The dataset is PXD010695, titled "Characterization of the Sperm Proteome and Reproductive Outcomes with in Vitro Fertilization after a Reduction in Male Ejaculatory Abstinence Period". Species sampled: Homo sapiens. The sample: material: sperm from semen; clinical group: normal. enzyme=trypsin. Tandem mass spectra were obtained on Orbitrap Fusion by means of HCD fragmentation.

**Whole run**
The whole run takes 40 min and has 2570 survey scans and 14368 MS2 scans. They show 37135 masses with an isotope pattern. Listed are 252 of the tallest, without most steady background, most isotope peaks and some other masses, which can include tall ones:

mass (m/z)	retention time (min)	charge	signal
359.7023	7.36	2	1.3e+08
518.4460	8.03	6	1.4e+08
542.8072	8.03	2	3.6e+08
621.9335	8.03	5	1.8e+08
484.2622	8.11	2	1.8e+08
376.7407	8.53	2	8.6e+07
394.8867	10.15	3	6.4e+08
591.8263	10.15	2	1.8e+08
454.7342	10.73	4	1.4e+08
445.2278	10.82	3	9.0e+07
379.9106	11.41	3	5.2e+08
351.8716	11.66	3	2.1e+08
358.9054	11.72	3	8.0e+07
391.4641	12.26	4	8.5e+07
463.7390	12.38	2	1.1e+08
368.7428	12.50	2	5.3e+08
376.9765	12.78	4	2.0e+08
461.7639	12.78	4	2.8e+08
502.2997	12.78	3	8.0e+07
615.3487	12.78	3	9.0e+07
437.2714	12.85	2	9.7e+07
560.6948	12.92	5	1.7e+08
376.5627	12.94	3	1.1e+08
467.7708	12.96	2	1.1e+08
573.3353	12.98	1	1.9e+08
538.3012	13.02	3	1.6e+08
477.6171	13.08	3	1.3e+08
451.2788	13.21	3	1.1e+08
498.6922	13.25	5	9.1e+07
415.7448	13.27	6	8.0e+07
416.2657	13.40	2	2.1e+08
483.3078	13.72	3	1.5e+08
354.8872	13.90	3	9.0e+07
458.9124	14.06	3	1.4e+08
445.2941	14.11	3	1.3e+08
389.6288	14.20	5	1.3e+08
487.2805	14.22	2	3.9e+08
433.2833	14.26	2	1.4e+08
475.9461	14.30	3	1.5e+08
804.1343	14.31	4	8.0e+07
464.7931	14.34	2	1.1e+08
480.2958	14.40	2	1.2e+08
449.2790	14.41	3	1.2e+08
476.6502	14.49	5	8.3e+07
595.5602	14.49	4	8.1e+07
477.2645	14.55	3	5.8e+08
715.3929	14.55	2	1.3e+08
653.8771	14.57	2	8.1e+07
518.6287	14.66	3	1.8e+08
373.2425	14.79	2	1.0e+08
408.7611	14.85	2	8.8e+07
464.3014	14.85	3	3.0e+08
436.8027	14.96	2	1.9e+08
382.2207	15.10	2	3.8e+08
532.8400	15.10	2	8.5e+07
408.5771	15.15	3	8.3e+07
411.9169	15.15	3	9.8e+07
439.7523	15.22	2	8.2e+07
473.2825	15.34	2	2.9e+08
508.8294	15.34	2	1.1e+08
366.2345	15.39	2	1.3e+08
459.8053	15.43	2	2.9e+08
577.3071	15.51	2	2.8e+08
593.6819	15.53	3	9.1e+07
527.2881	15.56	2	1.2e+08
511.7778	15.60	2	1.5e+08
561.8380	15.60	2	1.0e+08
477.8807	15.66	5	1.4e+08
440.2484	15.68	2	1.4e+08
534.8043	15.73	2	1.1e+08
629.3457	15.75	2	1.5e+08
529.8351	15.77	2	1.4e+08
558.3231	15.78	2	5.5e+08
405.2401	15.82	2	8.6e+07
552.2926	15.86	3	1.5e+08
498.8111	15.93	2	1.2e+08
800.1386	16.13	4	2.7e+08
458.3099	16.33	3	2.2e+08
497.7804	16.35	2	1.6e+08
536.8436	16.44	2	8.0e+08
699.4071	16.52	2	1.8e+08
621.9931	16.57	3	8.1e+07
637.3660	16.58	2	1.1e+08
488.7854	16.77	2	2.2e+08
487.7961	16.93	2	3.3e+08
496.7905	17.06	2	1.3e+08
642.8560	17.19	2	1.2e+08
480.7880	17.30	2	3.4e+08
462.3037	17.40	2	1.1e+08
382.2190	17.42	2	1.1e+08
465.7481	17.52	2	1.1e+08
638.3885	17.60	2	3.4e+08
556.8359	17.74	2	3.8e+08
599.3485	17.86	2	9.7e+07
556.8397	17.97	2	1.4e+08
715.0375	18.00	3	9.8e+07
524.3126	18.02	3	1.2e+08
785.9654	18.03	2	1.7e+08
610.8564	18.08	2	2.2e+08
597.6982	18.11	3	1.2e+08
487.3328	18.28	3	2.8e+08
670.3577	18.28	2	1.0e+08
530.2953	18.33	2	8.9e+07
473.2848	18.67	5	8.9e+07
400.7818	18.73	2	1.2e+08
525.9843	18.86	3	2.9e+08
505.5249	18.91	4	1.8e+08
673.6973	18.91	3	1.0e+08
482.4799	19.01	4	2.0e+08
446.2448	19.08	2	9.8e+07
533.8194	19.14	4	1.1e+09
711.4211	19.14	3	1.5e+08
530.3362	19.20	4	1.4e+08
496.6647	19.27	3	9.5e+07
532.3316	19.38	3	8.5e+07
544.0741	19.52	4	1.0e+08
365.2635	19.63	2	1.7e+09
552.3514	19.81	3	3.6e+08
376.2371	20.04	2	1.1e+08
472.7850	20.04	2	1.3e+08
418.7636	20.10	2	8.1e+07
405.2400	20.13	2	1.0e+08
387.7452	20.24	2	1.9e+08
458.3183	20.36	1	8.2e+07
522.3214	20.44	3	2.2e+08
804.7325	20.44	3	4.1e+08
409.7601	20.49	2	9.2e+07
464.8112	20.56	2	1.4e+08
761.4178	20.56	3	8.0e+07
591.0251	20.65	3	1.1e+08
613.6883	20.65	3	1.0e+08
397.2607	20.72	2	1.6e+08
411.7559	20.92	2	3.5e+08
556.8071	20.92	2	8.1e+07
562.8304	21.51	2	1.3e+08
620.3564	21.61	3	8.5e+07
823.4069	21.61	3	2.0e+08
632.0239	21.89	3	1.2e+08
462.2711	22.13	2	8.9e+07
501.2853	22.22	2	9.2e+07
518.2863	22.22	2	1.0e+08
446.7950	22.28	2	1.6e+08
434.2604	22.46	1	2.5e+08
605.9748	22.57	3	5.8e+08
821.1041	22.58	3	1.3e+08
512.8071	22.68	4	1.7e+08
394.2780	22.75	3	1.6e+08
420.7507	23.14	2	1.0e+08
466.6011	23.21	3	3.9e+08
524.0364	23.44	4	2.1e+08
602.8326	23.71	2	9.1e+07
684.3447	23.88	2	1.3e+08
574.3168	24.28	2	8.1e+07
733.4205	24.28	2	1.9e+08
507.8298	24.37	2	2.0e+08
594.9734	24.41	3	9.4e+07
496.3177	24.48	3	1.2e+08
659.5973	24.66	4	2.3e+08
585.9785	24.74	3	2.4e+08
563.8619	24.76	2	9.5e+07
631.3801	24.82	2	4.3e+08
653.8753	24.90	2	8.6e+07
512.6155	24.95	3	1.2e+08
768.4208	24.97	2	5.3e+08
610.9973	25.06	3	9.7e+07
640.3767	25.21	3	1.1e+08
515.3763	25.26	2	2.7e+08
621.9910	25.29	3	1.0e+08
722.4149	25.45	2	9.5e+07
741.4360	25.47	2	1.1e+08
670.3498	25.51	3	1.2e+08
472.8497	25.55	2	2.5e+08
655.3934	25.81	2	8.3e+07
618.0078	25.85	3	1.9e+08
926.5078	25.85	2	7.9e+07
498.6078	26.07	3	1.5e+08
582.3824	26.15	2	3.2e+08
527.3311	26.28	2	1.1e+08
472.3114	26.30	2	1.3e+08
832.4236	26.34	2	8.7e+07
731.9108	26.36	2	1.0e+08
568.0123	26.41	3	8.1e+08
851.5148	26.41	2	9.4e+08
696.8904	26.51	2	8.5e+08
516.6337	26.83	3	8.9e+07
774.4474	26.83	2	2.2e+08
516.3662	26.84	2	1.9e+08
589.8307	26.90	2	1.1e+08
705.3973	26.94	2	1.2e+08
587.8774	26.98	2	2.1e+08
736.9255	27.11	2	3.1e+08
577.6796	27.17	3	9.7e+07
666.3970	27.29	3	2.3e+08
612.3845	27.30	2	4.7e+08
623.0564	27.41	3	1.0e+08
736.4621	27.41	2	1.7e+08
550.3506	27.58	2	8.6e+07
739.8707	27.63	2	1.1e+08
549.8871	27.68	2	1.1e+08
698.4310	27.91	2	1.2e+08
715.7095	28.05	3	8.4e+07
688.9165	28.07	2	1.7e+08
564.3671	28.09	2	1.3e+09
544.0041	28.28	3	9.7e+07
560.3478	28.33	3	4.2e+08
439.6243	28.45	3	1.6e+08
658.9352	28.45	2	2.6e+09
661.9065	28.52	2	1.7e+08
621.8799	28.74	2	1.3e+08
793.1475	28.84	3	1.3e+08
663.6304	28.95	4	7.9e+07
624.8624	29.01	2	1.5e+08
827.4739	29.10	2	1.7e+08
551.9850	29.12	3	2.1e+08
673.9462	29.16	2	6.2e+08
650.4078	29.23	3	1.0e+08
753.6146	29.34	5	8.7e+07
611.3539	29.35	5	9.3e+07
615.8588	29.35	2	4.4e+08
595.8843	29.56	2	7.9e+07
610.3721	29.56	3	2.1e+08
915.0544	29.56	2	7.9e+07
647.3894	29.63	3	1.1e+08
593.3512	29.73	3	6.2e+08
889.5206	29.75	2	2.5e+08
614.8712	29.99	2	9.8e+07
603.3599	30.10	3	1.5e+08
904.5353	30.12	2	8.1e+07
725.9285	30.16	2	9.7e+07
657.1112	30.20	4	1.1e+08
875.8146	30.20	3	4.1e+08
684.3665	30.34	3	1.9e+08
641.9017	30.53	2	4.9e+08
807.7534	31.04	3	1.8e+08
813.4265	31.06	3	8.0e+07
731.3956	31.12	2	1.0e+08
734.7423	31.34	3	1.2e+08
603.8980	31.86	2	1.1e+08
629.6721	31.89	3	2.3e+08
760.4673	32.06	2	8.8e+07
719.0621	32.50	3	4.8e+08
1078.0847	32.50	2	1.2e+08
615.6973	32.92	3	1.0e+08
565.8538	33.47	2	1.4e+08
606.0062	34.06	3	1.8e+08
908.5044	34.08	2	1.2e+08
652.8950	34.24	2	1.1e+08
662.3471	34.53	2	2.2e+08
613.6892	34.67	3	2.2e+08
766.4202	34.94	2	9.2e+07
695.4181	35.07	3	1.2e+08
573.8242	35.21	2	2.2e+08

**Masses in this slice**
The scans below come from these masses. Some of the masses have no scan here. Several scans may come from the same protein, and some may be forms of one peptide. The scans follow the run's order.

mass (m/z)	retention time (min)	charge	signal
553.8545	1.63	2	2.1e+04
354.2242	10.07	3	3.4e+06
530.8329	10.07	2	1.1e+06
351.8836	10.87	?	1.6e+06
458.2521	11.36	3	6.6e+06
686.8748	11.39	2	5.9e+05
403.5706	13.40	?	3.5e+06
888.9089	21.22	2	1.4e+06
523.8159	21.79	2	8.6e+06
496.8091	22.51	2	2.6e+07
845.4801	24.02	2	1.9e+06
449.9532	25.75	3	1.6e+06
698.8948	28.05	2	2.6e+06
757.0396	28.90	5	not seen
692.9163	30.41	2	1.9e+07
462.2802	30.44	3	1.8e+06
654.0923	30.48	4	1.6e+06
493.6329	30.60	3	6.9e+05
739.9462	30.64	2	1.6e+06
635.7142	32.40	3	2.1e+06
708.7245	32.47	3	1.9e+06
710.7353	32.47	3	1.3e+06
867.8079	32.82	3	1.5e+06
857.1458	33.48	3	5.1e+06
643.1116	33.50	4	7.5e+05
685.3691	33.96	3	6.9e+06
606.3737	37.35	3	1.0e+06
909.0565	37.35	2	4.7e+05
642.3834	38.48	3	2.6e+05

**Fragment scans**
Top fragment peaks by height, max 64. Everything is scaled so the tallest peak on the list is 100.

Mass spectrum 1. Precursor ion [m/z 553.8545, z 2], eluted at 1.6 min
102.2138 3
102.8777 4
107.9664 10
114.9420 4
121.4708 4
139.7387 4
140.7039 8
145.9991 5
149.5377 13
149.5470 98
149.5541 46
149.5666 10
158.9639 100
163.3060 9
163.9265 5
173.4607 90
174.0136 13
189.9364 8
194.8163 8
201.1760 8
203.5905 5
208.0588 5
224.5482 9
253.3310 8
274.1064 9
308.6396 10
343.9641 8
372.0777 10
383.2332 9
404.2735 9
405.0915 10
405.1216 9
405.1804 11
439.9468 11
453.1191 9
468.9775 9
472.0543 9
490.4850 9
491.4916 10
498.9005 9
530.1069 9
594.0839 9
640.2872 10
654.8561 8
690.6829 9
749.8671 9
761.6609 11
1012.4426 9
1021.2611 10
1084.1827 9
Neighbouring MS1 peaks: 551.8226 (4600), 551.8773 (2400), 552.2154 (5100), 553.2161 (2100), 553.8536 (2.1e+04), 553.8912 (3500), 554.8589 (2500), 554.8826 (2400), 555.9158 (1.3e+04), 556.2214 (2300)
Labelled peaks: none
Best candidate: none found

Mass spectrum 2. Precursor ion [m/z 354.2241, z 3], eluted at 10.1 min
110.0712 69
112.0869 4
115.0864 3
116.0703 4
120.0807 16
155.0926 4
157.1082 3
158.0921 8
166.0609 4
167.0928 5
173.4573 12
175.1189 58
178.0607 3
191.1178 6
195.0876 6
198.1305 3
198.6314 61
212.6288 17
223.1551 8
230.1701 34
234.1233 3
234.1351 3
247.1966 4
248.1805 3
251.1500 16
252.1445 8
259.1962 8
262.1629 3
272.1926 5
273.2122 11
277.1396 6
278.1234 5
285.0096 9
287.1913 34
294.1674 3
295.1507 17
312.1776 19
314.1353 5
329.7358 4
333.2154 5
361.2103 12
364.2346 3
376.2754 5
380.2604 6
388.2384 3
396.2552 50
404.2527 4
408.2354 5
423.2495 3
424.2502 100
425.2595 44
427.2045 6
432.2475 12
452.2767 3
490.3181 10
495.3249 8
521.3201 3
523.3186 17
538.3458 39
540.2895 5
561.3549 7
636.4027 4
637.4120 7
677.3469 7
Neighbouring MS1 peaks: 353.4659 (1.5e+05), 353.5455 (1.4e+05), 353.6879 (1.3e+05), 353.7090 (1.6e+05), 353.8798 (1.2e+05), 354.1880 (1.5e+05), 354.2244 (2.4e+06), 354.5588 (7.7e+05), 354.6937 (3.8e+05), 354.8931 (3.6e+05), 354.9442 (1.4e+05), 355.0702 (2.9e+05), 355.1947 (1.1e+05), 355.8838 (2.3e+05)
Labelled peaks: y1 175.1189; y2 312.1776; y3 425.2595; y4 538.3458; y5 637.4120; b1 287.1913; b2 424.2502; b2^2 212.6288; b3 523.3186; b3^2 262.1629; b4 636.4027; y1-H2O 157.1082; y1-NH3 158.0921; y2-H2O 294.1674; y2-NH3 295.1507; y3-NH3 408.2354; y4-NH3 521.3201; a1 259.1962; a2 396.2552; a3 495.3249; internal-LH-CO 223.1551; internal-LH 251.1500; internal-LLH 364.2346; imm. H 110.0712; imm. R-NH3 112.0869; cleaved tag 230.1701
Best candidate: [+229.1629]-GHVLLHR
Estimated confidence: secure, 99%
Protein: N(G),N(G)-dimethylarginine dimethylaminohydrolase 1 (DDAH1, O94760)

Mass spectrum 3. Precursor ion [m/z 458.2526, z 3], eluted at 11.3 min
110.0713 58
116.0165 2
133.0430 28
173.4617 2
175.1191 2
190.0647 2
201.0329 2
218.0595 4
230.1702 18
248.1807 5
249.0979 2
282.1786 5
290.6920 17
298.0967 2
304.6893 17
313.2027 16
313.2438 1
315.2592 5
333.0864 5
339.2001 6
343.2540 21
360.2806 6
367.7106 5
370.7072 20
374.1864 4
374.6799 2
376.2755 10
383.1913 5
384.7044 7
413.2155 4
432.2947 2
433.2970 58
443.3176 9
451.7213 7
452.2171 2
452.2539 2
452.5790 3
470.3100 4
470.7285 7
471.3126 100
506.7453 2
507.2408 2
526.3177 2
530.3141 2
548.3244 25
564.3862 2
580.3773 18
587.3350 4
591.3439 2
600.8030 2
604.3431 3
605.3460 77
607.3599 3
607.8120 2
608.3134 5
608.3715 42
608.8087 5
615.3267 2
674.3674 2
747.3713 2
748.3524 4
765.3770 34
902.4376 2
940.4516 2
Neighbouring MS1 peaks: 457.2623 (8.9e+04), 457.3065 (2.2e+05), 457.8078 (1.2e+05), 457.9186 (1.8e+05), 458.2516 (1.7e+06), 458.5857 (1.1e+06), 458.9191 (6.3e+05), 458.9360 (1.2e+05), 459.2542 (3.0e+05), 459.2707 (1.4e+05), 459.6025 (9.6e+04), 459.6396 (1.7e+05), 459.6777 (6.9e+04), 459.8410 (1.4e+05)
Labelled peaks: y1 376.2755; y2 433.2970; y3 548.3244; y4 605.3460; y5 765.3770; y5^2 383.1913; y6 902.4376; y6^2 451.7213; b1 343.2540; b2 471.3126; b3 608.3715; b3^2 304.6893; b4^2 384.7044; b5^2 413.2155; b6 940.4516; b6^2 470.7285; y3-H2O 530.3141; y4-H2O 587.3350; y5-H2O 747.3713; y5-NH3 748.3524; y5-H2O^2 374.1864; y5-NH3^2 374.6799; y7-H2O^2 506.7453; y7-NH3^2 507.2408; b3-NH3 591.3439; a1 315.2592; a2 443.3176; a3 580.3773; precursor-NH3^3 452.5790; internal-C[+57.0215]G-CO 190.0647; internal-C[+57.0215]G 218.0595; internal-HC[+57.0215] 298.0967; internal-C[+57.0215]GD 333.0864; imm. H 110.0713; imm. C(cam) 133.0430; cleaved tag 230.1702
Best candidate: [+229.1629]-LQHC[+57.0215]GDGK[+229.1629]
Estimated confidence: secure, 99%
Protein: Proteasome activator complex subunit 4 (PSME4, Q14997)

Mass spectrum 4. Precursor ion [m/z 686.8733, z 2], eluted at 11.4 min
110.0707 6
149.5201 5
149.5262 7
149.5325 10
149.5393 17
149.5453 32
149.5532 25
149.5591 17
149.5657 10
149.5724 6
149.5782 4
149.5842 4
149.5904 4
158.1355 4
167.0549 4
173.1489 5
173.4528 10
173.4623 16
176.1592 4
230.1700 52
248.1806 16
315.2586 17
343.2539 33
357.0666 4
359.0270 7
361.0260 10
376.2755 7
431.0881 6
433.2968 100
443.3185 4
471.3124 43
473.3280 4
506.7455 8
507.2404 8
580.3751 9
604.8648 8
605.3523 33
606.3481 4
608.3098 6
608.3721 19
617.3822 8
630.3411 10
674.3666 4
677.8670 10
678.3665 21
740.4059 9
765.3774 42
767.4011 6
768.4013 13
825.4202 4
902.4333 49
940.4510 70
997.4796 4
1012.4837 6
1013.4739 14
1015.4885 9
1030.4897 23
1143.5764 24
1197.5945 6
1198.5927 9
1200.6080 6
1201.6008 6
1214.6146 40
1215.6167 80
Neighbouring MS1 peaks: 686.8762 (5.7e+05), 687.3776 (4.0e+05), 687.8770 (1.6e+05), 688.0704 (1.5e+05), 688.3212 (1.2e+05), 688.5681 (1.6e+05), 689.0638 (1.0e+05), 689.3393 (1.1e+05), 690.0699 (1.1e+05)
Same neutral mass as scan 3, in a different charge state and at about the same time. Recurring here: that scan's b1, b2, b3, b6, y1, y2, y5 and y6.
Labelled peaks: y1 376.2755; y2 433.2968; y5 765.3774; y6 902.4333; y7 1030.4897; b1 343.2539; b2 471.3124; b3 608.3721; b4 768.4013; b5 825.4202; b6 940.4510; b7 997.4796; y7-H2O 1012.4837; y7-NH3 1013.4739; y7-H2O^2 506.7455; y7-NH3^2 507.2404; a1 315.2586; a2 443.3185; a3 580.3751; a4 740.4059; precursor-H2O^2 677.8670; precursor-NH3^2 678.3665; imm. H 110.0707; cleaved tag 230.1700
Best candidate: [+229.1629]-LQHC[+57.0215]GDGK[+229.1629]
Estimated confidence: secure, 99%
Protein: Proteasome activator complex subunit 4 (PSME4, Q14997)

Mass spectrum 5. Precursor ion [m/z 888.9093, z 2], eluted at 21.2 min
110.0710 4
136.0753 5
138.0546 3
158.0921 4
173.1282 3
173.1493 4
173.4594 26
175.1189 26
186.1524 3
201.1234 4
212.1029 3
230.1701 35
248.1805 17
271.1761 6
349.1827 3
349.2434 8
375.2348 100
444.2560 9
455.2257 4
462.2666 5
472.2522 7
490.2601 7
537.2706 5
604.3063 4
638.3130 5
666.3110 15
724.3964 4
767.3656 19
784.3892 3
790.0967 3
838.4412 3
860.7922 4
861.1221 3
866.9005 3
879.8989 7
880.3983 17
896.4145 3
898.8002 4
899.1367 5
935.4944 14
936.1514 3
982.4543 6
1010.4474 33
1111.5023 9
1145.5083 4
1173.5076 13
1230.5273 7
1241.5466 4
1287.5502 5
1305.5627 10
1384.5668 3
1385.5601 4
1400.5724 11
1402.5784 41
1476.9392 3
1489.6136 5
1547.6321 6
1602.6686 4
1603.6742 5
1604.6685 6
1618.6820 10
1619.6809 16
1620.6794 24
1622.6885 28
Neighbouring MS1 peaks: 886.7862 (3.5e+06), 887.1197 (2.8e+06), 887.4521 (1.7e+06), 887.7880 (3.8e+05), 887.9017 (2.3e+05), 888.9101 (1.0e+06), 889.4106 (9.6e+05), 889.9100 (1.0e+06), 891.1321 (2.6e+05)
Labelled peaks: none
Best candidate: unknown

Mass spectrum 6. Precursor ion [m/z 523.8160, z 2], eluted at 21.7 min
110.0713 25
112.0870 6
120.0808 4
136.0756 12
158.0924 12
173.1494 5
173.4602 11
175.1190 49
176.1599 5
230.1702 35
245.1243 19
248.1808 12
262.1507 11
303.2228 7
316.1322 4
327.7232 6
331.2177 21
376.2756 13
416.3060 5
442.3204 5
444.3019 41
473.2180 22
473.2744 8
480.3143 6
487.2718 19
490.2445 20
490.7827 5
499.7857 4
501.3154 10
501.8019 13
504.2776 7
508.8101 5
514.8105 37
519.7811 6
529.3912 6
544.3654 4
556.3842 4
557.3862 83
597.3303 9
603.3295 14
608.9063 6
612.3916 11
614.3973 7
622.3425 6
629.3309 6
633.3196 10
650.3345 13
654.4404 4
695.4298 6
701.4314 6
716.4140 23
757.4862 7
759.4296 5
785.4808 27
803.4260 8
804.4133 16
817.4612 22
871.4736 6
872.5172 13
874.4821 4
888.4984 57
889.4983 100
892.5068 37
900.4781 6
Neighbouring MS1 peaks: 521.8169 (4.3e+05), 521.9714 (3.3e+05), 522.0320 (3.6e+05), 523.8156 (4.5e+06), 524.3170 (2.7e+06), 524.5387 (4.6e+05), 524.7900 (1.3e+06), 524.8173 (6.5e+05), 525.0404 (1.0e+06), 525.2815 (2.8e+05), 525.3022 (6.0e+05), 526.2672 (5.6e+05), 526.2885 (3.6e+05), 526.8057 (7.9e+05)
Labelled peaks: y1 175.1190; y2 262.1507; y4 490.2445; y5 603.3295; y6 716.4140; b1 331.2177; b2 444.3019; b3 557.3862; b4 654.4404; b5 785.4808; b6 872.5172; y1-NH3 158.0924; y2-NH3 245.1243; y4-NH3 473.2180; a1 303.2228; a2 416.3060; a3 529.3912; a5 757.4862; precursor-H2O^2 514.8105; internal-PMS 316.1322; imm. R-NH3 112.0870; cleaved tag 230.1702
Best candidate: [+229.1629]-TILPMSR
Estimated confidence: secure, 99%
Protein: Ubiquitin carboxyl-terminal hydrolase 9X (USP9X, Q93008)
Apparently also in the isolation window: [+229.1629]-TLPAM[+15.9949]HFVDHSLQVVR (4+), giving y4 501.3154; b4 612.3916; y5 614.3973; y6 701.4314; b5 759.4296

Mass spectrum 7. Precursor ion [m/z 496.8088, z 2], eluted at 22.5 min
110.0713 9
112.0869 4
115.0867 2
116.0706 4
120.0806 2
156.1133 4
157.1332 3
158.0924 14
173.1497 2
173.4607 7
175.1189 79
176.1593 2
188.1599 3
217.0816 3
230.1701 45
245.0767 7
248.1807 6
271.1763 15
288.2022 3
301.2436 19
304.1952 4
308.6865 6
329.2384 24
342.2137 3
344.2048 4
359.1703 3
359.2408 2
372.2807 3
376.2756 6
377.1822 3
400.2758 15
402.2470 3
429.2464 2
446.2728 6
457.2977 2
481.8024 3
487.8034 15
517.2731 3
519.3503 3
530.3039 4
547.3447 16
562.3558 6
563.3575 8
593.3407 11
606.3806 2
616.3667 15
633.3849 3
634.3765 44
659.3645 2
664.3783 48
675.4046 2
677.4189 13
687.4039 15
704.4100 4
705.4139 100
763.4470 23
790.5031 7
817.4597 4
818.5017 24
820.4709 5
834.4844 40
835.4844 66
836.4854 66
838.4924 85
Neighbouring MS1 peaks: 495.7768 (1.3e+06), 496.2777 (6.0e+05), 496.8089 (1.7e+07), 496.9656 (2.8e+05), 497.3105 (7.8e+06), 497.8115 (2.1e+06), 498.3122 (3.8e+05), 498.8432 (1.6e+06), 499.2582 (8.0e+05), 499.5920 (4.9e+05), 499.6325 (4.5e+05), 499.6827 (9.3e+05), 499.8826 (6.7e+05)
Labelled peaks: y1 175.1189; y2 288.2022; y3 359.2408; y4 446.2728; y5 593.3407; y6 664.3783; b1 329.2384; b2 400.2758; b3 547.3447; b4 634.3765; b5 705.4139; b6 818.5017; y1-NH3 158.0924; y2-NH3 271.1763; y3-NH3 342.2137; y4-NH3 429.2464; b4-H2O 616.3667; b5-H2O 687.4039; a1 301.2436; a2 372.2807; a3 519.3503; a4 606.3806; a5 677.4189; a6 790.5031; precursor-H2O^2 487.8034; internal-AFSA 377.1822; imm. R-NH3 112.0869; imm. F 120.0806; cleaved tag 230.1701
Best candidate: [+229.1629]-VAFSAIR
Estimated confidence: secure, 99%
Protein: Cerebellin-1 (CBLN1, P23435)

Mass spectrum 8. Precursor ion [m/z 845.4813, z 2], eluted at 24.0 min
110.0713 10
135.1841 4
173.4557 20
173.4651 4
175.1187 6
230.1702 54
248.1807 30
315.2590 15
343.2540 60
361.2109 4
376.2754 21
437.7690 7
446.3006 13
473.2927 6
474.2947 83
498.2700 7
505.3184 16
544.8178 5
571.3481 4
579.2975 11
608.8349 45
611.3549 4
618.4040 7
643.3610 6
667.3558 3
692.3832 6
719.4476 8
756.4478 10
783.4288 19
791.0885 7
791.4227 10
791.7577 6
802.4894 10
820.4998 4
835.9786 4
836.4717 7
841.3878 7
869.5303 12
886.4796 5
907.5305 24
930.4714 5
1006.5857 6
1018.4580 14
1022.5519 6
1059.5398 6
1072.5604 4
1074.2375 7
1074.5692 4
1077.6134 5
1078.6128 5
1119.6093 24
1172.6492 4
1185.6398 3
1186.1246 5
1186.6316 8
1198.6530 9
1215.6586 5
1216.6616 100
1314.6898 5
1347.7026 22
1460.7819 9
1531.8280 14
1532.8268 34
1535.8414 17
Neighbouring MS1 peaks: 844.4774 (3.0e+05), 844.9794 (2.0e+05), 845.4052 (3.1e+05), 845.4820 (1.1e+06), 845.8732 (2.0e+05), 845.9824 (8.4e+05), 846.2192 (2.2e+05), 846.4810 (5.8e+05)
Labelled peaks: y1 376.2754; y2 505.3184; y3 618.4040; y4 719.4476; y5 820.4998; y6 907.5305; y7 1022.5519; y8 1119.6093; y9 1216.6616; y9^2 608.8349; y10 1347.7026; b1 343.2540; b2 474.2947; b3 571.3481; b5 783.4288; b8 1072.5604; b9 1185.6398; b10 1314.6898; y5-H2O 802.4894; y9-H2O 1198.6530; a1 315.2590; a2 446.3006; precursor-H2O^2 836.4717; cleaved tag 230.1702
Best candidate: [+229.1629]-LMPPDSTTIEK[+229.1629]
Estimated confidence: secure, 99%
Protein: Ubiquitin carboxyl-terminal hydrolase 9X (USP9X, Q93008)

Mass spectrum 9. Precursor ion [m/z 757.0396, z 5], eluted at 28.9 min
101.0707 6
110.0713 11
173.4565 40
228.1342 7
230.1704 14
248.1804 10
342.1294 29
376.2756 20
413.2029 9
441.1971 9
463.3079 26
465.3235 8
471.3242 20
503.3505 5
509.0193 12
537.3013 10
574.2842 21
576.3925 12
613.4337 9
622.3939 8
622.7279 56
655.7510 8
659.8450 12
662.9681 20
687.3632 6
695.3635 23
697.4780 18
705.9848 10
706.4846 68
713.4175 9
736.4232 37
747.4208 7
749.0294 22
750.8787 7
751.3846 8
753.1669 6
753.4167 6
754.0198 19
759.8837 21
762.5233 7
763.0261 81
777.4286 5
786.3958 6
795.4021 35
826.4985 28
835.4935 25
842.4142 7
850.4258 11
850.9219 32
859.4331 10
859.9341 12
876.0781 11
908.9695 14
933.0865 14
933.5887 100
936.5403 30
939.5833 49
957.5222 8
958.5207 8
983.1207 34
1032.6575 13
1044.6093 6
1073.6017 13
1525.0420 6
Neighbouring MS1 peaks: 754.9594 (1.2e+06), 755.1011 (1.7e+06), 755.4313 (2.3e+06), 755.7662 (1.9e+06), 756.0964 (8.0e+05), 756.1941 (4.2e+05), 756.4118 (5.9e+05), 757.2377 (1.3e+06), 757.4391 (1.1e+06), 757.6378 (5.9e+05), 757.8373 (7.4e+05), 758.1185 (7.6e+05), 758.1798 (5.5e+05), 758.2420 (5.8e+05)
Labelled peaks: y1 376.2756; y2 463.3079; y3 576.3925; y4 736.4232; y5 835.4935; y6 936.5403; y7 1073.6017; y7^2 537.3013; y10^2 659.8450; y11^2 695.3635; y12^2 759.8837; y13^2 795.4021; y14^2 859.4331; y15^2 908.9695; b5^2 613.4337; b6^2 662.9681; b7^2 706.4846; b7^3 471.3242; b8 1525.0420; b8^2 763.0261; b8^3 509.0193; b10^2 876.0781; b11^2 933.5887; b11^3 622.7279; b12^2 983.1207; b12^3 655.7510; b13^2 1032.6575; y12-H2O^2 750.8787; y13-H2O^2 786.3958; y14-H2O^2 850.4258; y14-NH3^2 850.9219; b7-H2O^2 697.4780; b8-H2O^2 754.0198; internal-VQ 228.1342; internal-PED 342.1294; internal-PEDV 441.1971; imm. Q 101.0707; imm. H 110.0713; cleaved tag 230.1704; y12-H2O^2 M+1 751.3846; y14^2 M+1 859.9341
Best candidate: [+229.1629]-K[+229.1629]K[+229.1629]PALVSIPEDVVQAEAGGMHTVC[+57.0215]LSK[+229.1629]
Estimated confidence: secure, 99%
Protein: Regulator of chromosome condensation (RCC1, P18754)

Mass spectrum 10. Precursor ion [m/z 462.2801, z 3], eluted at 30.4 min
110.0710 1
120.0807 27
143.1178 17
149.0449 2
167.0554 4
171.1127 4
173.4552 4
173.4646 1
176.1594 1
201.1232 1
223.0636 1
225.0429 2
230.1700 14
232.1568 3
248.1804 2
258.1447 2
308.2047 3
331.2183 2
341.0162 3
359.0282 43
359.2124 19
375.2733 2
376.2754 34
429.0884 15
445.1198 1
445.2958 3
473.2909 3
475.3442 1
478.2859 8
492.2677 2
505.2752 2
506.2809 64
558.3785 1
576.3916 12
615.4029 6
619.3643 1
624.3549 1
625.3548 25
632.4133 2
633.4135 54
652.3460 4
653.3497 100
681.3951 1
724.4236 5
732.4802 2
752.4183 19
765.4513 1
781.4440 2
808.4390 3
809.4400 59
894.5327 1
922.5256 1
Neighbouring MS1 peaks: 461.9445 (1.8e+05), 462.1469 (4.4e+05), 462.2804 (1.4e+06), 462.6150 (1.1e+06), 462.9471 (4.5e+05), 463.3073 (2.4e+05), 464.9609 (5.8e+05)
Labelled peaks: y1 376.2754; y2^2 232.1568; y3 576.3916; y4 633.4135; y5 732.4802; b1 359.2124; b2 506.2809; b3 653.3497; b4 752.4183; b5 809.4400; b6 922.5256; y2-H2O 445.2958; y3-H2O 558.3785; y4-H2O 615.4029; y4-H2O^2 308.2047; a1 331.2183; a2 478.2859; a3 625.3548; a4 724.4236; a5 781.4440; a6 894.5327; internal-GL-CO 143.1178; internal-GL 171.1127; internal-LS 201.1232; internal-GLS 258.1447; imm. F 120.0807; cleaved tag 230.1700
Best candidate: [+229.1629]-EFFVGLSK[+229.1629]
Estimated confidence: secure, 99%
Protein: N(G),N(G)-dimethylarginine dimethylaminohydrolase 1 (DDAH1, O94760) (or a close relative)

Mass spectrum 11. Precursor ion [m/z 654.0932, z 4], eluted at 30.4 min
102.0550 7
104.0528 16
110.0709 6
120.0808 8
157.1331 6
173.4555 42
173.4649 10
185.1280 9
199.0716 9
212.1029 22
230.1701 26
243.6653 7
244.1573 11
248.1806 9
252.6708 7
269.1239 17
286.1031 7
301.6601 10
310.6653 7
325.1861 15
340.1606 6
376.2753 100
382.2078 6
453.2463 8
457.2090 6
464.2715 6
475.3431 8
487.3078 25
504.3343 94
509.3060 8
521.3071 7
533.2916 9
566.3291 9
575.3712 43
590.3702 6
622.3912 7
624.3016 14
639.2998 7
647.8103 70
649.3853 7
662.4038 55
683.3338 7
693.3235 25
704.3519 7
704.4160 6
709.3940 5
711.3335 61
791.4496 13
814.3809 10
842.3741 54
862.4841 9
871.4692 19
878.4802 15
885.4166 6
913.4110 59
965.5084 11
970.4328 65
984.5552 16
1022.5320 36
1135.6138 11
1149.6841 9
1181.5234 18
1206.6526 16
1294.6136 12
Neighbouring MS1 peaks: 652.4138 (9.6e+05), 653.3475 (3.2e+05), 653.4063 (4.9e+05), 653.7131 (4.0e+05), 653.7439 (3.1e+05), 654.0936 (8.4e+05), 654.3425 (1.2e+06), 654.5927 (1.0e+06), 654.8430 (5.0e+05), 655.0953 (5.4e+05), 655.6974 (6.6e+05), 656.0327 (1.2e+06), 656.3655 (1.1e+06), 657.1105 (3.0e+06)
Labelled peaks: y1 376.2753; y2 504.3343; y2^2 252.6708; y3 575.3712; y4 662.4038; y5 791.4496; y6 878.4802; y7 965.5084; y8 1022.5320; y9 1135.6138; y10 1206.6526; b2 464.2715; b3 624.3016; b4 711.3335; b5 842.3741; b6 913.4110; b7 970.4328; b9 1181.5234; b10 1294.6136; y2-NH3 487.3078; y2-NH3^2 244.1573; b4-H2O 693.3235; a4 683.3338; a5 814.3809; a6 885.4166; internal-IA-CO 157.1331; internal-IA 185.1280; internal-PN 212.1029; internal-GPN 269.1239; internal-PNL 325.1861; internal-AGPN 340.1606; internal-GPNL 382.2078; internal-PNLIA 509.3060; internal-PNLIAI 622.3912; imm. E 102.0550; imm. M 104.0528; imm. F 120.0808; cleaved tag 230.1701
Best candidate: [+229.1629]-SFC[+57.0215]SMAGPNLIAIGSSESAQK[+229.1629]
Estimated confidence: secure, 99%
Protein: N(G),N(G)-dimethylarginine dimethylaminohydrolase 1 (DDAH1, O94760)

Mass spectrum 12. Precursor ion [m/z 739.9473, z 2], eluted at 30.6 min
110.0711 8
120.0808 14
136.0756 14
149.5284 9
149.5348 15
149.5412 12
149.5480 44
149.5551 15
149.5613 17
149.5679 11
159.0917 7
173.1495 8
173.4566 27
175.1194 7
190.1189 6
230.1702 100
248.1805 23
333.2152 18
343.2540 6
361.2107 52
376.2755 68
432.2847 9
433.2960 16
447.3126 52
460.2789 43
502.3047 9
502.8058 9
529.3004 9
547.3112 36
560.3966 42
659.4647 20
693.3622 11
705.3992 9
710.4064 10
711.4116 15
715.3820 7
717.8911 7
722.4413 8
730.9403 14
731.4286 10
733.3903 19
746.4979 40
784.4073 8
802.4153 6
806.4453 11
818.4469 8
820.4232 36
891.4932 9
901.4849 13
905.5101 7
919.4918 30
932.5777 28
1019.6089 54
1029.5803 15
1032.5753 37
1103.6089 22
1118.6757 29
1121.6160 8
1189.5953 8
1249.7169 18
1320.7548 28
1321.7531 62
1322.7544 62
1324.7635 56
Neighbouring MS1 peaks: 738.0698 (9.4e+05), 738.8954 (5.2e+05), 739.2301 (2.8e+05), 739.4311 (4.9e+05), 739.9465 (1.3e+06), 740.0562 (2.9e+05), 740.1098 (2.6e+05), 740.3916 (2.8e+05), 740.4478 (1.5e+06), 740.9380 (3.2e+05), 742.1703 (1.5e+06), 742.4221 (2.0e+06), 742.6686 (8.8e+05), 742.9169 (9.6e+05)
Labelled peaks: y1 376.2755; y2 447.3126; y3 560.3966; y4 659.4647; y5 746.4979; y6 932.5777; y7 1019.6089; y8 1118.6757; b1 361.2107; b2 460.2789; b3 547.3112; b4 733.3903; b5 820.4232; b6 919.4918; b7 1032.5753; b8 1103.6089; b3-H2O 529.3004; b4-H2O 715.3820; b5-H2O 802.4153; b6-H2O 901.4849; a1 333.2152; a2 432.2847; a4 705.3992; a6 891.4932; precursor-H2O^2 730.9403; precursor-NH3^2 731.4286; imm. W 159.0917; cleaved tag 230.1702
Best candidate: [+229.1629]-MVSWSVIAK[+229.1629]
Estimated confidence: secure, 99%
Protein: Putative aquaporin-7B (AQP7B, A0A075B734) (or a close relative)

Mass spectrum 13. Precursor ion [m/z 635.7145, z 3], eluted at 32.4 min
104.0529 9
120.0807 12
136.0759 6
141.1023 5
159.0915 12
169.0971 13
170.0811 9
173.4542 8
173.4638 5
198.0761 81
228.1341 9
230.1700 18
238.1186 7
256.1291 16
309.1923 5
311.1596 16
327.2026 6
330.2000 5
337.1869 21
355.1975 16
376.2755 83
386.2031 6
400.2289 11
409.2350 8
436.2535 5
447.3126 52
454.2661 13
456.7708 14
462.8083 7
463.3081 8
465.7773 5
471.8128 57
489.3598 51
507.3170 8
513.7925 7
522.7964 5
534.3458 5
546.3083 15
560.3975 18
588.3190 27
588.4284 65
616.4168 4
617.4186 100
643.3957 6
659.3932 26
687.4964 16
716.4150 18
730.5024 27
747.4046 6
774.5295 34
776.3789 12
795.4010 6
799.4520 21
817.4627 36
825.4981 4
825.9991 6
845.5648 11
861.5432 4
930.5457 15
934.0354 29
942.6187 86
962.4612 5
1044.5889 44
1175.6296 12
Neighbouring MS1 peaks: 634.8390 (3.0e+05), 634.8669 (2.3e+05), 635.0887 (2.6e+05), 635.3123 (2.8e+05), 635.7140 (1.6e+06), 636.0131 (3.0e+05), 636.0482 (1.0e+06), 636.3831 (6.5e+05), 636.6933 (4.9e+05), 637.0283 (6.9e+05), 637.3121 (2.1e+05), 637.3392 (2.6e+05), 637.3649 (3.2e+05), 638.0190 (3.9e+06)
Labelled peaks: y1 376.2755; y2 447.3126; y3 560.3975; y4 617.4186; y5 730.5024; y6 861.5432; b3 546.3083; b4 659.3932; b5 716.4150; b6 817.4627; b7 930.5457; b8 1044.5889; b9 1175.6296; b6-H2O 799.4520; internal-NTIG 386.2031; imm. M 104.0529; cleaved tag 230.1700
Best candidate: [+229.1629]-TNTIGTLNMLGLAK[+229.1629]
Estimated confidence: secure, 99%
Protein: UDP-glucuronic acid decarboxylase 1 (UXS1, Q8NBZ7)

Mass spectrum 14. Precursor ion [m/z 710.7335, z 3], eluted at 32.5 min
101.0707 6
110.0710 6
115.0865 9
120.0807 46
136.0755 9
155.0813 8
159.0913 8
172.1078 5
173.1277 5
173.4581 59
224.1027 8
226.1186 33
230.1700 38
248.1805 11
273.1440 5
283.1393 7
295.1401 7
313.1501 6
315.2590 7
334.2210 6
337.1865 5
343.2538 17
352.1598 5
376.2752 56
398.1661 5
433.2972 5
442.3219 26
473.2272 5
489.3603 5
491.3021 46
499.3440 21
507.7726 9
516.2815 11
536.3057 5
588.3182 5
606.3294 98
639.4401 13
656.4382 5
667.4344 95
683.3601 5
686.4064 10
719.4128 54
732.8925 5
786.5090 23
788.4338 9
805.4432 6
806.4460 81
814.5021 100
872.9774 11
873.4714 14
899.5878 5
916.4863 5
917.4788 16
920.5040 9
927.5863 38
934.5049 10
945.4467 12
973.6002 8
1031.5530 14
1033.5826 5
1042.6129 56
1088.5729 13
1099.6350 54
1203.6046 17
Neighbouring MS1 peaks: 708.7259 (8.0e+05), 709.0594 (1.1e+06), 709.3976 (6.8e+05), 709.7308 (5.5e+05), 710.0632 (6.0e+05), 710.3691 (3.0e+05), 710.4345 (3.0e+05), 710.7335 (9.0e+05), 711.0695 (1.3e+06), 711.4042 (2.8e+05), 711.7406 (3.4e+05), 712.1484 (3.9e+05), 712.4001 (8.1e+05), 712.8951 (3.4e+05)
Labelled peaks: y1 376.2752; y2 491.3021; y3 606.3294; y4 719.4128; y5 806.4460; y6 934.5049; y7 1031.5530; y7^2 516.2815; y8 1088.5729; y9 1203.6046; b1 343.2538; b2 442.3219; b3 499.3440; b5 667.4344; b6 814.5021; b7 927.5863; b8 1042.6129; b9 1099.6350; y3-H2O 588.3182; y5-H2O 788.4338; y6-H2O 916.4863; y6-NH3 917.4788; y7-NH3^2 507.7726; a1 315.2590; a5 639.4401; a6 786.5090; a7 899.5878; internal-GP 155.0813; internal-PQ 226.1186; internal-GPQ 283.1393; internal-PQS-H2O 295.1401; internal-PQS 313.1501; internal-DGPQ 398.1661; imm. Q 101.0707; imm. F 120.0807; cleaved tag 230.1700
Best candidate: [+229.1629]-LVGPAFLDGPQSLDDK[+229.1629]
Estimated confidence: secure, 99%
Protein: Protein SPATA31F1 (SPATA31F1, Q6ZU69)

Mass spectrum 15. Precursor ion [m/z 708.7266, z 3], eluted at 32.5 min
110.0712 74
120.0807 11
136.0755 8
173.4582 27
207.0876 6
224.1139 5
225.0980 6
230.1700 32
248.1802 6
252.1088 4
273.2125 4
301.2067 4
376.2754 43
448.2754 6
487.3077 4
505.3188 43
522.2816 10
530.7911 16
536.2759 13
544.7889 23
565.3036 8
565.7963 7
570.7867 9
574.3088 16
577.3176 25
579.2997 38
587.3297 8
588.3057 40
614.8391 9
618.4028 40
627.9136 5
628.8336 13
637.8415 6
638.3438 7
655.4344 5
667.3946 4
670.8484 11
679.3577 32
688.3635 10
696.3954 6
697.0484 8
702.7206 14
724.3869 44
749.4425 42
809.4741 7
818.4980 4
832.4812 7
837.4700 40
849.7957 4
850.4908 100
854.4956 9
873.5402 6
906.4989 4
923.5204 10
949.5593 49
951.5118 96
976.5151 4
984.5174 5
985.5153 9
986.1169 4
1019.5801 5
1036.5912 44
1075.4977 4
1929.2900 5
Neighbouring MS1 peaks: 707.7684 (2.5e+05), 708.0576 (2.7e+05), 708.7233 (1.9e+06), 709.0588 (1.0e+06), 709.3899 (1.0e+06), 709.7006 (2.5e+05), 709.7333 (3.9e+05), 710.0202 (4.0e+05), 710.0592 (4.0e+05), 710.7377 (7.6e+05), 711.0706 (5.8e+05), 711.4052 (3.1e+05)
Labelled peaks: y1 376.2754; y2 505.3188; y3 618.4028; y4 749.4425; y5 850.4908; y6 949.5593; y7 1036.5912; y8^2 587.3297; b1 301.2067; b2 448.2754; b3 577.3176; b4 724.3869; b5 837.4700; b6 951.5118; b7^2 544.7889; b8^2 588.3057; b9^2 637.8415; b10^2 688.3635; y2-H2O 487.3077; y5-H2O 832.4812; b7-NH3^2 536.2759; b8-H2O^2 579.2997; b9-H2O^2 628.8336; b10-H2O^2 679.3577; a1 273.2125; a4 696.3954; a5 809.4741; a6 923.5204; precursor-H2O^3 702.7206; internal-HS-H2O 207.0876; internal-NH-CO 224.1139; internal-HS 225.0980; internal-NH 252.1088; imm. H 110.0712; imm. F 120.0807; cleaved tag 230.1700; b9^2 M+1 638.3438
Best candidate: [+229.1629]-AFEFLNHSVTMLEK[+229.1629]
Estimated confidence: secure, 99%
Protein: Coiled-coil domain-containing protein 159 (CCDC159, P0C7I6)

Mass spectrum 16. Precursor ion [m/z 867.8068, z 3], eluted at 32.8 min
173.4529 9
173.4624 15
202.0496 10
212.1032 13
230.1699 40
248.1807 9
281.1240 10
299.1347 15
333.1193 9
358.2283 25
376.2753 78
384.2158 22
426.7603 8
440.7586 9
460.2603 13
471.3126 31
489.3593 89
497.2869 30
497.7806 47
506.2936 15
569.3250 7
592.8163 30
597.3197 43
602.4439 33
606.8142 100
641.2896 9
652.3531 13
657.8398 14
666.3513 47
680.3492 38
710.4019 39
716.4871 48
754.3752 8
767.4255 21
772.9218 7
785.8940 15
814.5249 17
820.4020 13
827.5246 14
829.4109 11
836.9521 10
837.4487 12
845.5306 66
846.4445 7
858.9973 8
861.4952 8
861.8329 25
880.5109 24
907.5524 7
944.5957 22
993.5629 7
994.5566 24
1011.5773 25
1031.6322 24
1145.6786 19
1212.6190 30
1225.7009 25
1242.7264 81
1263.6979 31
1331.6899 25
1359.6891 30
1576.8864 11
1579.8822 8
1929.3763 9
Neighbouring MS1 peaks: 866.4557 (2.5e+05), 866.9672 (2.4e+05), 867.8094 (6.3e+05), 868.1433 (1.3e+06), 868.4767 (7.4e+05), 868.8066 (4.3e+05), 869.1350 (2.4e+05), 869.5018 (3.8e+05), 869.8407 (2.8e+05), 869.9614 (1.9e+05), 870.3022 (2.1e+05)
Labelled peaks: y1 376.2753; y2 489.3593; y3 602.4439; y4 716.4871; y5 845.5306; y6 944.5957; y7 1031.6322; y8 1145.6786; y9 1242.7264; b2 460.2603; b3 597.3197; b4 710.4019; b5 767.4255; b5^2 384.2158; b6 880.5109; b6^2 440.7586; b7 994.5566; b7^2 497.7806; b8 1212.6190; b8^2 606.8142; b9 1359.6891; b9^2 680.3492; b11^2 785.8940; b12^2 829.4109; y5-H2O 827.5246; y9-NH3 1225.7009; b12-H2O^2 820.4020; a3 569.3250; a9 1331.6899; internal-PN 212.1032; internal-PNS-H2O 281.1240; internal-PNS 299.1347; internal-NW[+31.9898] 333.1193; internal-PNSVEN 641.2896; cleaved tag 230.1699
Best candidate: [+229.1629]-TEHLGLNW[+31.9898]FPNSVENILK[+229.1629]
Estimated confidence: probable, 90%
Protein: Proteasome activator complex subunit 4 (PSME4, Q14997)

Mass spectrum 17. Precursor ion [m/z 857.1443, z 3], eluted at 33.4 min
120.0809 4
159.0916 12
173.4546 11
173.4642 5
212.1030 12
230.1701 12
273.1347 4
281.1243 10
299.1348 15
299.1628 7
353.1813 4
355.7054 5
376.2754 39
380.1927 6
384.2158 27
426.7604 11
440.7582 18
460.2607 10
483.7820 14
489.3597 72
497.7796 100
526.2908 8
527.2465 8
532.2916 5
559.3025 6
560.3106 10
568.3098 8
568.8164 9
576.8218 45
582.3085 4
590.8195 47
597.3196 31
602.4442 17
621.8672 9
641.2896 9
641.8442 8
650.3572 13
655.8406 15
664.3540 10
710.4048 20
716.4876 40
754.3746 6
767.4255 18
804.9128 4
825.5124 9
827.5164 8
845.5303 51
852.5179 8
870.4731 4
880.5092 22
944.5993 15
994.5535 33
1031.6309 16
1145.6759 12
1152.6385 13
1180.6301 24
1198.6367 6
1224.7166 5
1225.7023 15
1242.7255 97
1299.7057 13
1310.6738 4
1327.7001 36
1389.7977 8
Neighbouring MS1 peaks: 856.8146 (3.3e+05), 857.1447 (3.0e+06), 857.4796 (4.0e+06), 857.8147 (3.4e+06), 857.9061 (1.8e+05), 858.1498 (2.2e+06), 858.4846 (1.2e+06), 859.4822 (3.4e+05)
Compared with scan 16, the neutral mass is about 31.99 Da lighter. Recurring here: scan 16's y2, y3, y4, y5, y6, y7, y8 and y9. Shifted by that mass, divided by the ion's charge: that scan's b8 to 1180.6301, b8^2 to 590.8195, b9 to 1327.7001, b9^2 to 664.3540.
Labelled peaks: y1 376.2754; y2 489.3597; y3 602.4442; y4 716.4876; y5 845.5303; y6 944.5993; y7 1031.6309; y8 1145.6759; y9 1242.7255; y9^2 621.8672; y10 1389.7977; b2 460.2607; b3 597.3196; b3^2 299.1628; b4 710.4048; b4^2 355.7054; b5 767.4255; b5^2 384.2158; b6 880.5092; b6^2 440.7582; b7 994.5535; b7^2 497.7796; b8 1180.6301; b8^2 590.8195; b9 1327.7001; b9^2 664.3540; y5-H2O 827.5164; y9-H2O 1224.7166; y9-NH3 1225.7023; b8-NH3^2 582.3085; b9-NH3 1310.6738; b9-NH3^2 655.8406; a6 852.5179; a8 1152.6385; a9 1299.7057; internal-PN 212.1030; internal-PNS-H2O 281.1243; internal-PNS 299.1348; internal-EHL 380.1927; internal-PNSVE 527.2465; internal-PNSVEN 641.2896; imm. F 120.0809; imm. W 159.0916; cleaved tag 230.1701
Best candidate: [+229.1629]-TEHLGLNWFPNSVENILK[+229.1629]
Estimated confidence: secure, 99%
Protein: Proteasome activator complex subunit 4 (PSME4, Q14997)

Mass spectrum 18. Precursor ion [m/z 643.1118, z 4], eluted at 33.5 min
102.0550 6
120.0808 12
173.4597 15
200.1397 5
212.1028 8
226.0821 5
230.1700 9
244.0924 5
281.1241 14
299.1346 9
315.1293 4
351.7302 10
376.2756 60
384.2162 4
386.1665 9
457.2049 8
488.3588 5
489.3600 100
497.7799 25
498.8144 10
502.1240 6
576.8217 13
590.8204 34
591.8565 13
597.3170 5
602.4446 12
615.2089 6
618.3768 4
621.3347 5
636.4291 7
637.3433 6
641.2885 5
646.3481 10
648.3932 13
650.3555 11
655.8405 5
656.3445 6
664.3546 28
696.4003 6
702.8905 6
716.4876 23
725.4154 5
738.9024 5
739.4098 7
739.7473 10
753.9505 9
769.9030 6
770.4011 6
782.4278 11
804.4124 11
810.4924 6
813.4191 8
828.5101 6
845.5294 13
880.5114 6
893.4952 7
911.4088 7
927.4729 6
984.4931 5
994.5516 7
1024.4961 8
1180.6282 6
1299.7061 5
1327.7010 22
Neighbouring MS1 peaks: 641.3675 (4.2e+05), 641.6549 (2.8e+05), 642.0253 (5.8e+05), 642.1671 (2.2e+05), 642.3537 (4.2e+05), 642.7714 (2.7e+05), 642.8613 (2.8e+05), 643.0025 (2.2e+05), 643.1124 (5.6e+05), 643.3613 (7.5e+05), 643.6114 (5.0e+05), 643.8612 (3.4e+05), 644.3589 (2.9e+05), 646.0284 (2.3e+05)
The same neutral mass as scan 17, in a different charge state and at about the same time. Shared peaks include scan 17's b8^2, b9, b9^2, y1, y2, y3, y4 and y5.
Labelled peaks: y1 376.2756; y2 489.3600; y3 602.4446; y4 716.4876; y5 845.5294; b3 597.3170; b5^2 384.2162; b6 880.5114; b7 994.5516; b7^2 497.7799; b8 1180.6282; b8^2 590.8204; b9 1327.7010; b9^2 664.3546; b11^2 769.9030; b12^2 813.4191; b14^2 927.4729; b15^2 984.4931; y5-NH3 828.5101; y13-NH3^2 893.4952; b9-NH3^2 655.8405; b12-H2O^2 804.4124; a9 1299.7061; internal-PN 212.1028; internal-EN-H2O 226.0821; internal-EN 244.0924; internal-PNS-H2O 281.1241; internal-PNS 299.1346; internal-PNSVEN 641.2885; imm. E 102.0550; imm. F 120.0808; cleaved tag 230.1700; b9-NH3^2 M+1 656.3445; b11^2 M+1 770.4011
Best candidate: [+229.1629]-TEHLGLNWFPNSVENILK[+229.1629]
Estimated confidence: secure, 99%
Protein: Proteasome activator complex subunit 4 (PSME4, Q14997)

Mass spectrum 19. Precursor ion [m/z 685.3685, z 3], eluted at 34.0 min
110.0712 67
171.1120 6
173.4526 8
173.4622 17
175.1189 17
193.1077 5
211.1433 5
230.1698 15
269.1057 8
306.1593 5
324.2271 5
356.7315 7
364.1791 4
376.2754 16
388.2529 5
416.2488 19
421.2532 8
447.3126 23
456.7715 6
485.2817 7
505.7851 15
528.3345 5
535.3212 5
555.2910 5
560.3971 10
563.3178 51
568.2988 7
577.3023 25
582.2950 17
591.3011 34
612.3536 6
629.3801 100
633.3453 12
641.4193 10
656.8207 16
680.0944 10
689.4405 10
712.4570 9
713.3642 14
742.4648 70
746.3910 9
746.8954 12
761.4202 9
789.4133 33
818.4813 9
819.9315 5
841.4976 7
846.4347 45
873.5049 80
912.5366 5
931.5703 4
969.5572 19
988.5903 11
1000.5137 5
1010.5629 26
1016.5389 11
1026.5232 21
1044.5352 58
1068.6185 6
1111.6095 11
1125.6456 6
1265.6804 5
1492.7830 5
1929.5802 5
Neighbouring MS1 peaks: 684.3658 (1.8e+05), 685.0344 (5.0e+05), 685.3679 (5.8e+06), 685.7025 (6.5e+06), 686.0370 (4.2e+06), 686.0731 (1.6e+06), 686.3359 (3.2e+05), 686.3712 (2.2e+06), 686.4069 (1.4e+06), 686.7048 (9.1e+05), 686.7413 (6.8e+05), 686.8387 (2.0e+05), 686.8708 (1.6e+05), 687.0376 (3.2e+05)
Labelled peaks: y1 175.1189; y2 306.1593; y5 629.3801; y6 742.4648; y7 873.5049; y8 1010.5629; y8^2 505.7851; y9 1111.6095; y11 1265.6804; y11^2 633.3453; y13^2 746.3910; y14^2 819.9315; b1 416.2488; b2 563.3178; b4 789.4133; b5 846.4347; b7 1044.5352; b8^2 591.3011; b9^2 656.8207; b10^2 713.3642; y5-NH3 612.3536; b7-H2O 1026.5232; b8-H2O^2 582.2950; a1 388.2529; a2 535.3212; a4 761.4202; a7 1016.5389; internal-LP 211.1433; internal-HM 269.1057; internal-LPL 324.2271; imm. H 110.0712; cleaved tag 230.1698; y13^2 M+1 746.8954
Best candidate: [+229.1629]-WFPEGPTHMLPLLMR
Estimated confidence: secure, 99%
Protein: Proteasome activator complex subunit 4 (PSME4, Q14997)
Apparently also in the isolation window: [+229.1629]-VAGALAEAGVGLEEIAK[+229.1629] (3+), giving y1 376.2754; y2 447.3126; b4 528.3345; y3 560.3971; b5 641.4193; y4 689.4405; b6 712.4570; y5 818.4813; b7 841.4976; b8 912.5366; y6 931.5703; b9 969.5572; y7 988.5903; b10 1068.6185; b11 1125.6456

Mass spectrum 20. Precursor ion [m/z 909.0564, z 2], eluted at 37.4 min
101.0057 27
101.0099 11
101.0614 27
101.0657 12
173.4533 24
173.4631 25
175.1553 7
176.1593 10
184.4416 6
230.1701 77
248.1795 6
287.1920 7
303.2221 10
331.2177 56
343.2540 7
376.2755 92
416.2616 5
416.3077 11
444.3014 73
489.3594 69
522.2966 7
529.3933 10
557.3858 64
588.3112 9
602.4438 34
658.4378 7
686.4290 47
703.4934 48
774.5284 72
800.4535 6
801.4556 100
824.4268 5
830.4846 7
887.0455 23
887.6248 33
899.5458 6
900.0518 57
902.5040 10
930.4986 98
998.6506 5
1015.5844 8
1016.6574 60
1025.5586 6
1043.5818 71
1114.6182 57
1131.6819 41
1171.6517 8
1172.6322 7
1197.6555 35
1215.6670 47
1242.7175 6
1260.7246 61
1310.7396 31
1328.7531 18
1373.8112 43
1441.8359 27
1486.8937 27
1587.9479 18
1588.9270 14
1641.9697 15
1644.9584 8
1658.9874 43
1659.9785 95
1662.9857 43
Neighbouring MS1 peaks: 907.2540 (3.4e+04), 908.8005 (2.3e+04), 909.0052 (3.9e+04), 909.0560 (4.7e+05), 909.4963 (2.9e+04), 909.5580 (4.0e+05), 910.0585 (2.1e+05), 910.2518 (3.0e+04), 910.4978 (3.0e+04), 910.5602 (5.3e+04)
Labelled peaks: y1 376.2755; y2 489.3594; y3 602.4438; y4 703.4934; y5 774.5284; y7 1016.6574; y8 1131.6819; y9 1260.7246; y10 1373.8112; y11 1486.8937; b1 331.2177; b2 444.3014; b3 557.3858; b4 686.4290; b5 801.4556; b6 930.4986; b7 1043.5818; b8 1114.6182; b9 1215.6670; b10 1328.7531; b11 1441.8359; y7-H2O 998.6506; y9-H2O 1242.7175; b9-H2O 1197.6555; b10-H2O 1310.7396; a1 303.2221; a2 416.3077; a3 529.3933; a4 658.4378; a6 902.5040; a7 1015.5844; precursor-H2O^2 900.0518; cleaved tag 230.1701
Best candidate: [+229.1629]-TLIEDEIATILK[+229.1629]
Estimated confidence: secure, 99%
Protein: Serine/threonine-protein kinase 3 (STK3, Q13188)

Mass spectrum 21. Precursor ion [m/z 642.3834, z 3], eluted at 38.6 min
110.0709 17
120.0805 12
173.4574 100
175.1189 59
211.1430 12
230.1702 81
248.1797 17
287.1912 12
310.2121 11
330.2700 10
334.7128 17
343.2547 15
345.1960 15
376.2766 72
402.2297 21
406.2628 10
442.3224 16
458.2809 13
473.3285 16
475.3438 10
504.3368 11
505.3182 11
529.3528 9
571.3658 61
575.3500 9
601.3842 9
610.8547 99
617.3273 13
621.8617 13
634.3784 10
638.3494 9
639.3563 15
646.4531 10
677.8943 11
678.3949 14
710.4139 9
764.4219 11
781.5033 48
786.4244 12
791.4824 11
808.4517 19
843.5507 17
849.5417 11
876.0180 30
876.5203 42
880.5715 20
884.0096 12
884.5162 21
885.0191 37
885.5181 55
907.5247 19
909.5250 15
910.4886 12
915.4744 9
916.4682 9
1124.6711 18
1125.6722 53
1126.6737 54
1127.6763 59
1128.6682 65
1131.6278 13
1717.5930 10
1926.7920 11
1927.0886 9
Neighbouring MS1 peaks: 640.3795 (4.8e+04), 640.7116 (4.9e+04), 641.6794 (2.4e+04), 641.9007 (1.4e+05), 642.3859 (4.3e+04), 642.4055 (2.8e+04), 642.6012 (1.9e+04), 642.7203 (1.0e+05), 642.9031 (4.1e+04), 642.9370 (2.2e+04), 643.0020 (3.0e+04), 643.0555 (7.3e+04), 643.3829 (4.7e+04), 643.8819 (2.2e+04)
Labelled peaks: y1 175.1189; y6^2 402.2297; y11^2 677.8943; b1 345.1960; b2 458.2809; b3 571.3658; b5 781.5033; b6 880.5715; b13^2 876.0180; y5-NH3 639.3563; y6-NH3 786.4244; y7-NH3 915.4744; internal-PLV 310.2121; imm. F 120.0805; cleaved tag 230.1702; y11^2 M+1 678.3949; b13^2 M+1 876.5203
Best candidate: [+229.1629]-DIIPLVLEFLRPDR
Estimated confidence: favoured, 80%
Protein: Proteasome activator complex subunit 4 (PSME4, Q14997), if the peptide is right
Apparently also in the isolation window: [+229.1629]-GFGFGLVK[+229.1629] (2+), giving y1 376.2766; y2 475.3438; b4 638.3494; b6 808.4517; y6 849.5417; b7 907.5247

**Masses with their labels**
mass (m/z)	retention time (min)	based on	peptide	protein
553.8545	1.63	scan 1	unknown	-
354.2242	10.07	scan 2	[+229.1629]-GHVLLHR	DDAH1
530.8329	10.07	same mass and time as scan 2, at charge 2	[+229.1629]-GHVLLHR	DDAH1
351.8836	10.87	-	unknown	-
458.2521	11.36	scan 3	[+229.1629]-LQHC[+57.0215]GDGK[+229.1629]	PSME4
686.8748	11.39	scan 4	[+229.1629]-LQHC[+57.0215]GDGK[+229.1629]	PSME4
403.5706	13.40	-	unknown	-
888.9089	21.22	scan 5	unknown	-
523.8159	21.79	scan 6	[+229.1629]-TILPMSR	USP9X
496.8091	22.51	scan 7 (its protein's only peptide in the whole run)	[+229.1629]-VAFSAIR	CBLN1 (rests on one peptide)
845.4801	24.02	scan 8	[+229.1629]-LMPPDSTTIEK[+229.1629]	USP9X
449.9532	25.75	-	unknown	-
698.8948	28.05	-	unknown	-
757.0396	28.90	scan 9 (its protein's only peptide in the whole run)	[+229.1629]-K[+229.1629]K[+229.1629]PALVSIPEDVVQAEAGGMHTVC[+57.0215]LSK[+229.1629]	RCC1 (rests on one peptide)
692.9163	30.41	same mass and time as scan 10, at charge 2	[+229.1629]-EFFVGLSK[+229.1629]	DDAH1 (or a close relative)
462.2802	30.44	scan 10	[+229.1629]-EFFVGLSK[+229.1629]	DDAH1 (or a close relative)
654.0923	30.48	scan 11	[+229.1629]-SFC[+57.0215]SMAGPNLIAIGSSESAQK[+229.1629]	DDAH1
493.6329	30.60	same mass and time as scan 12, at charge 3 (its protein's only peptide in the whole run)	[+229.1629]-MVSWSVIAK[+229.1629]	AQP7B (or a close relative) (rests on one peptide)
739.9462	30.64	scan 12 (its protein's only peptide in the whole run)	[+229.1629]-MVSWSVIAK[+229.1629]	AQP7B (or a close relative) (rests on one peptide)
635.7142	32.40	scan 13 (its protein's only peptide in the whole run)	[+229.1629]-TNTIGTLNMLGLAK[+229.1629]	UXS1 (rests on one peptide)
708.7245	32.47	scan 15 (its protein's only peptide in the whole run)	[+229.1629]-AFEFLNHSVTMLEK[+229.1629]	CCDC159 (rests on one peptide)
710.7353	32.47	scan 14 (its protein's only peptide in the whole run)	[+229.1629]-LVGPAFLDGPQSLDDK[+229.1629]	SPATA31F1 (rests on one peptide)
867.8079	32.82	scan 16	[+229.1629]-TEHLGLNW[+31.9898]FPNSVENILK[+229.1629]	PSME4
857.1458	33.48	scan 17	[+229.1629]-TEHLGLNWFPNSVENILK[+229.1629]	PSME4
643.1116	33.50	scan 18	[+229.1629]-TEHLGLNWFPNSVENILK[+229.1629]	PSME4
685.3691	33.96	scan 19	[+229.1629]-WFPEGPTHMLPLLMR	PSME4
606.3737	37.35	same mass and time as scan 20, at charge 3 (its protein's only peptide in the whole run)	[+229.1629]-TLIEDEIATILK[+229.1629]	STK3 (rests on one peptide)
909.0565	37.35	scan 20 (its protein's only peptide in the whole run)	[+229.1629]-TLIEDEIATILK[+229.1629]	STK3 (rests on one peptide)
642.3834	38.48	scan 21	[+229.1629]-DIIPLVLEFLRPDR (uncertain)	PSME4, if the peptide is right

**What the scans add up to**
- Scans 2, 10 and 11: 3 peptides of N(G),N(G)-dimethylarginine dimethylaminohydrolase 1 (DDAH1, O94760). These scans cover residues 137-144, 176-196 and 231-237 of its 285 residues. 1 of the peptides could also come from a close relative.
- Scans 3, 4, 16, 17, 18 and 19: 3 peptides of Proteasome activator complex subunit 4 (PSME4, Q14997). These scans cover residues 157-174, 473-487 and 795-802 of its 1843 residues. Scan 21 may belong here too.
- Scans 6 and 8: 2 peptides of Ubiquitin carboxyl-terminal hydrolase 9X (USP9X, Q93008). These scans cover residues 873-879 and 1046-1056 of its 2554 residues.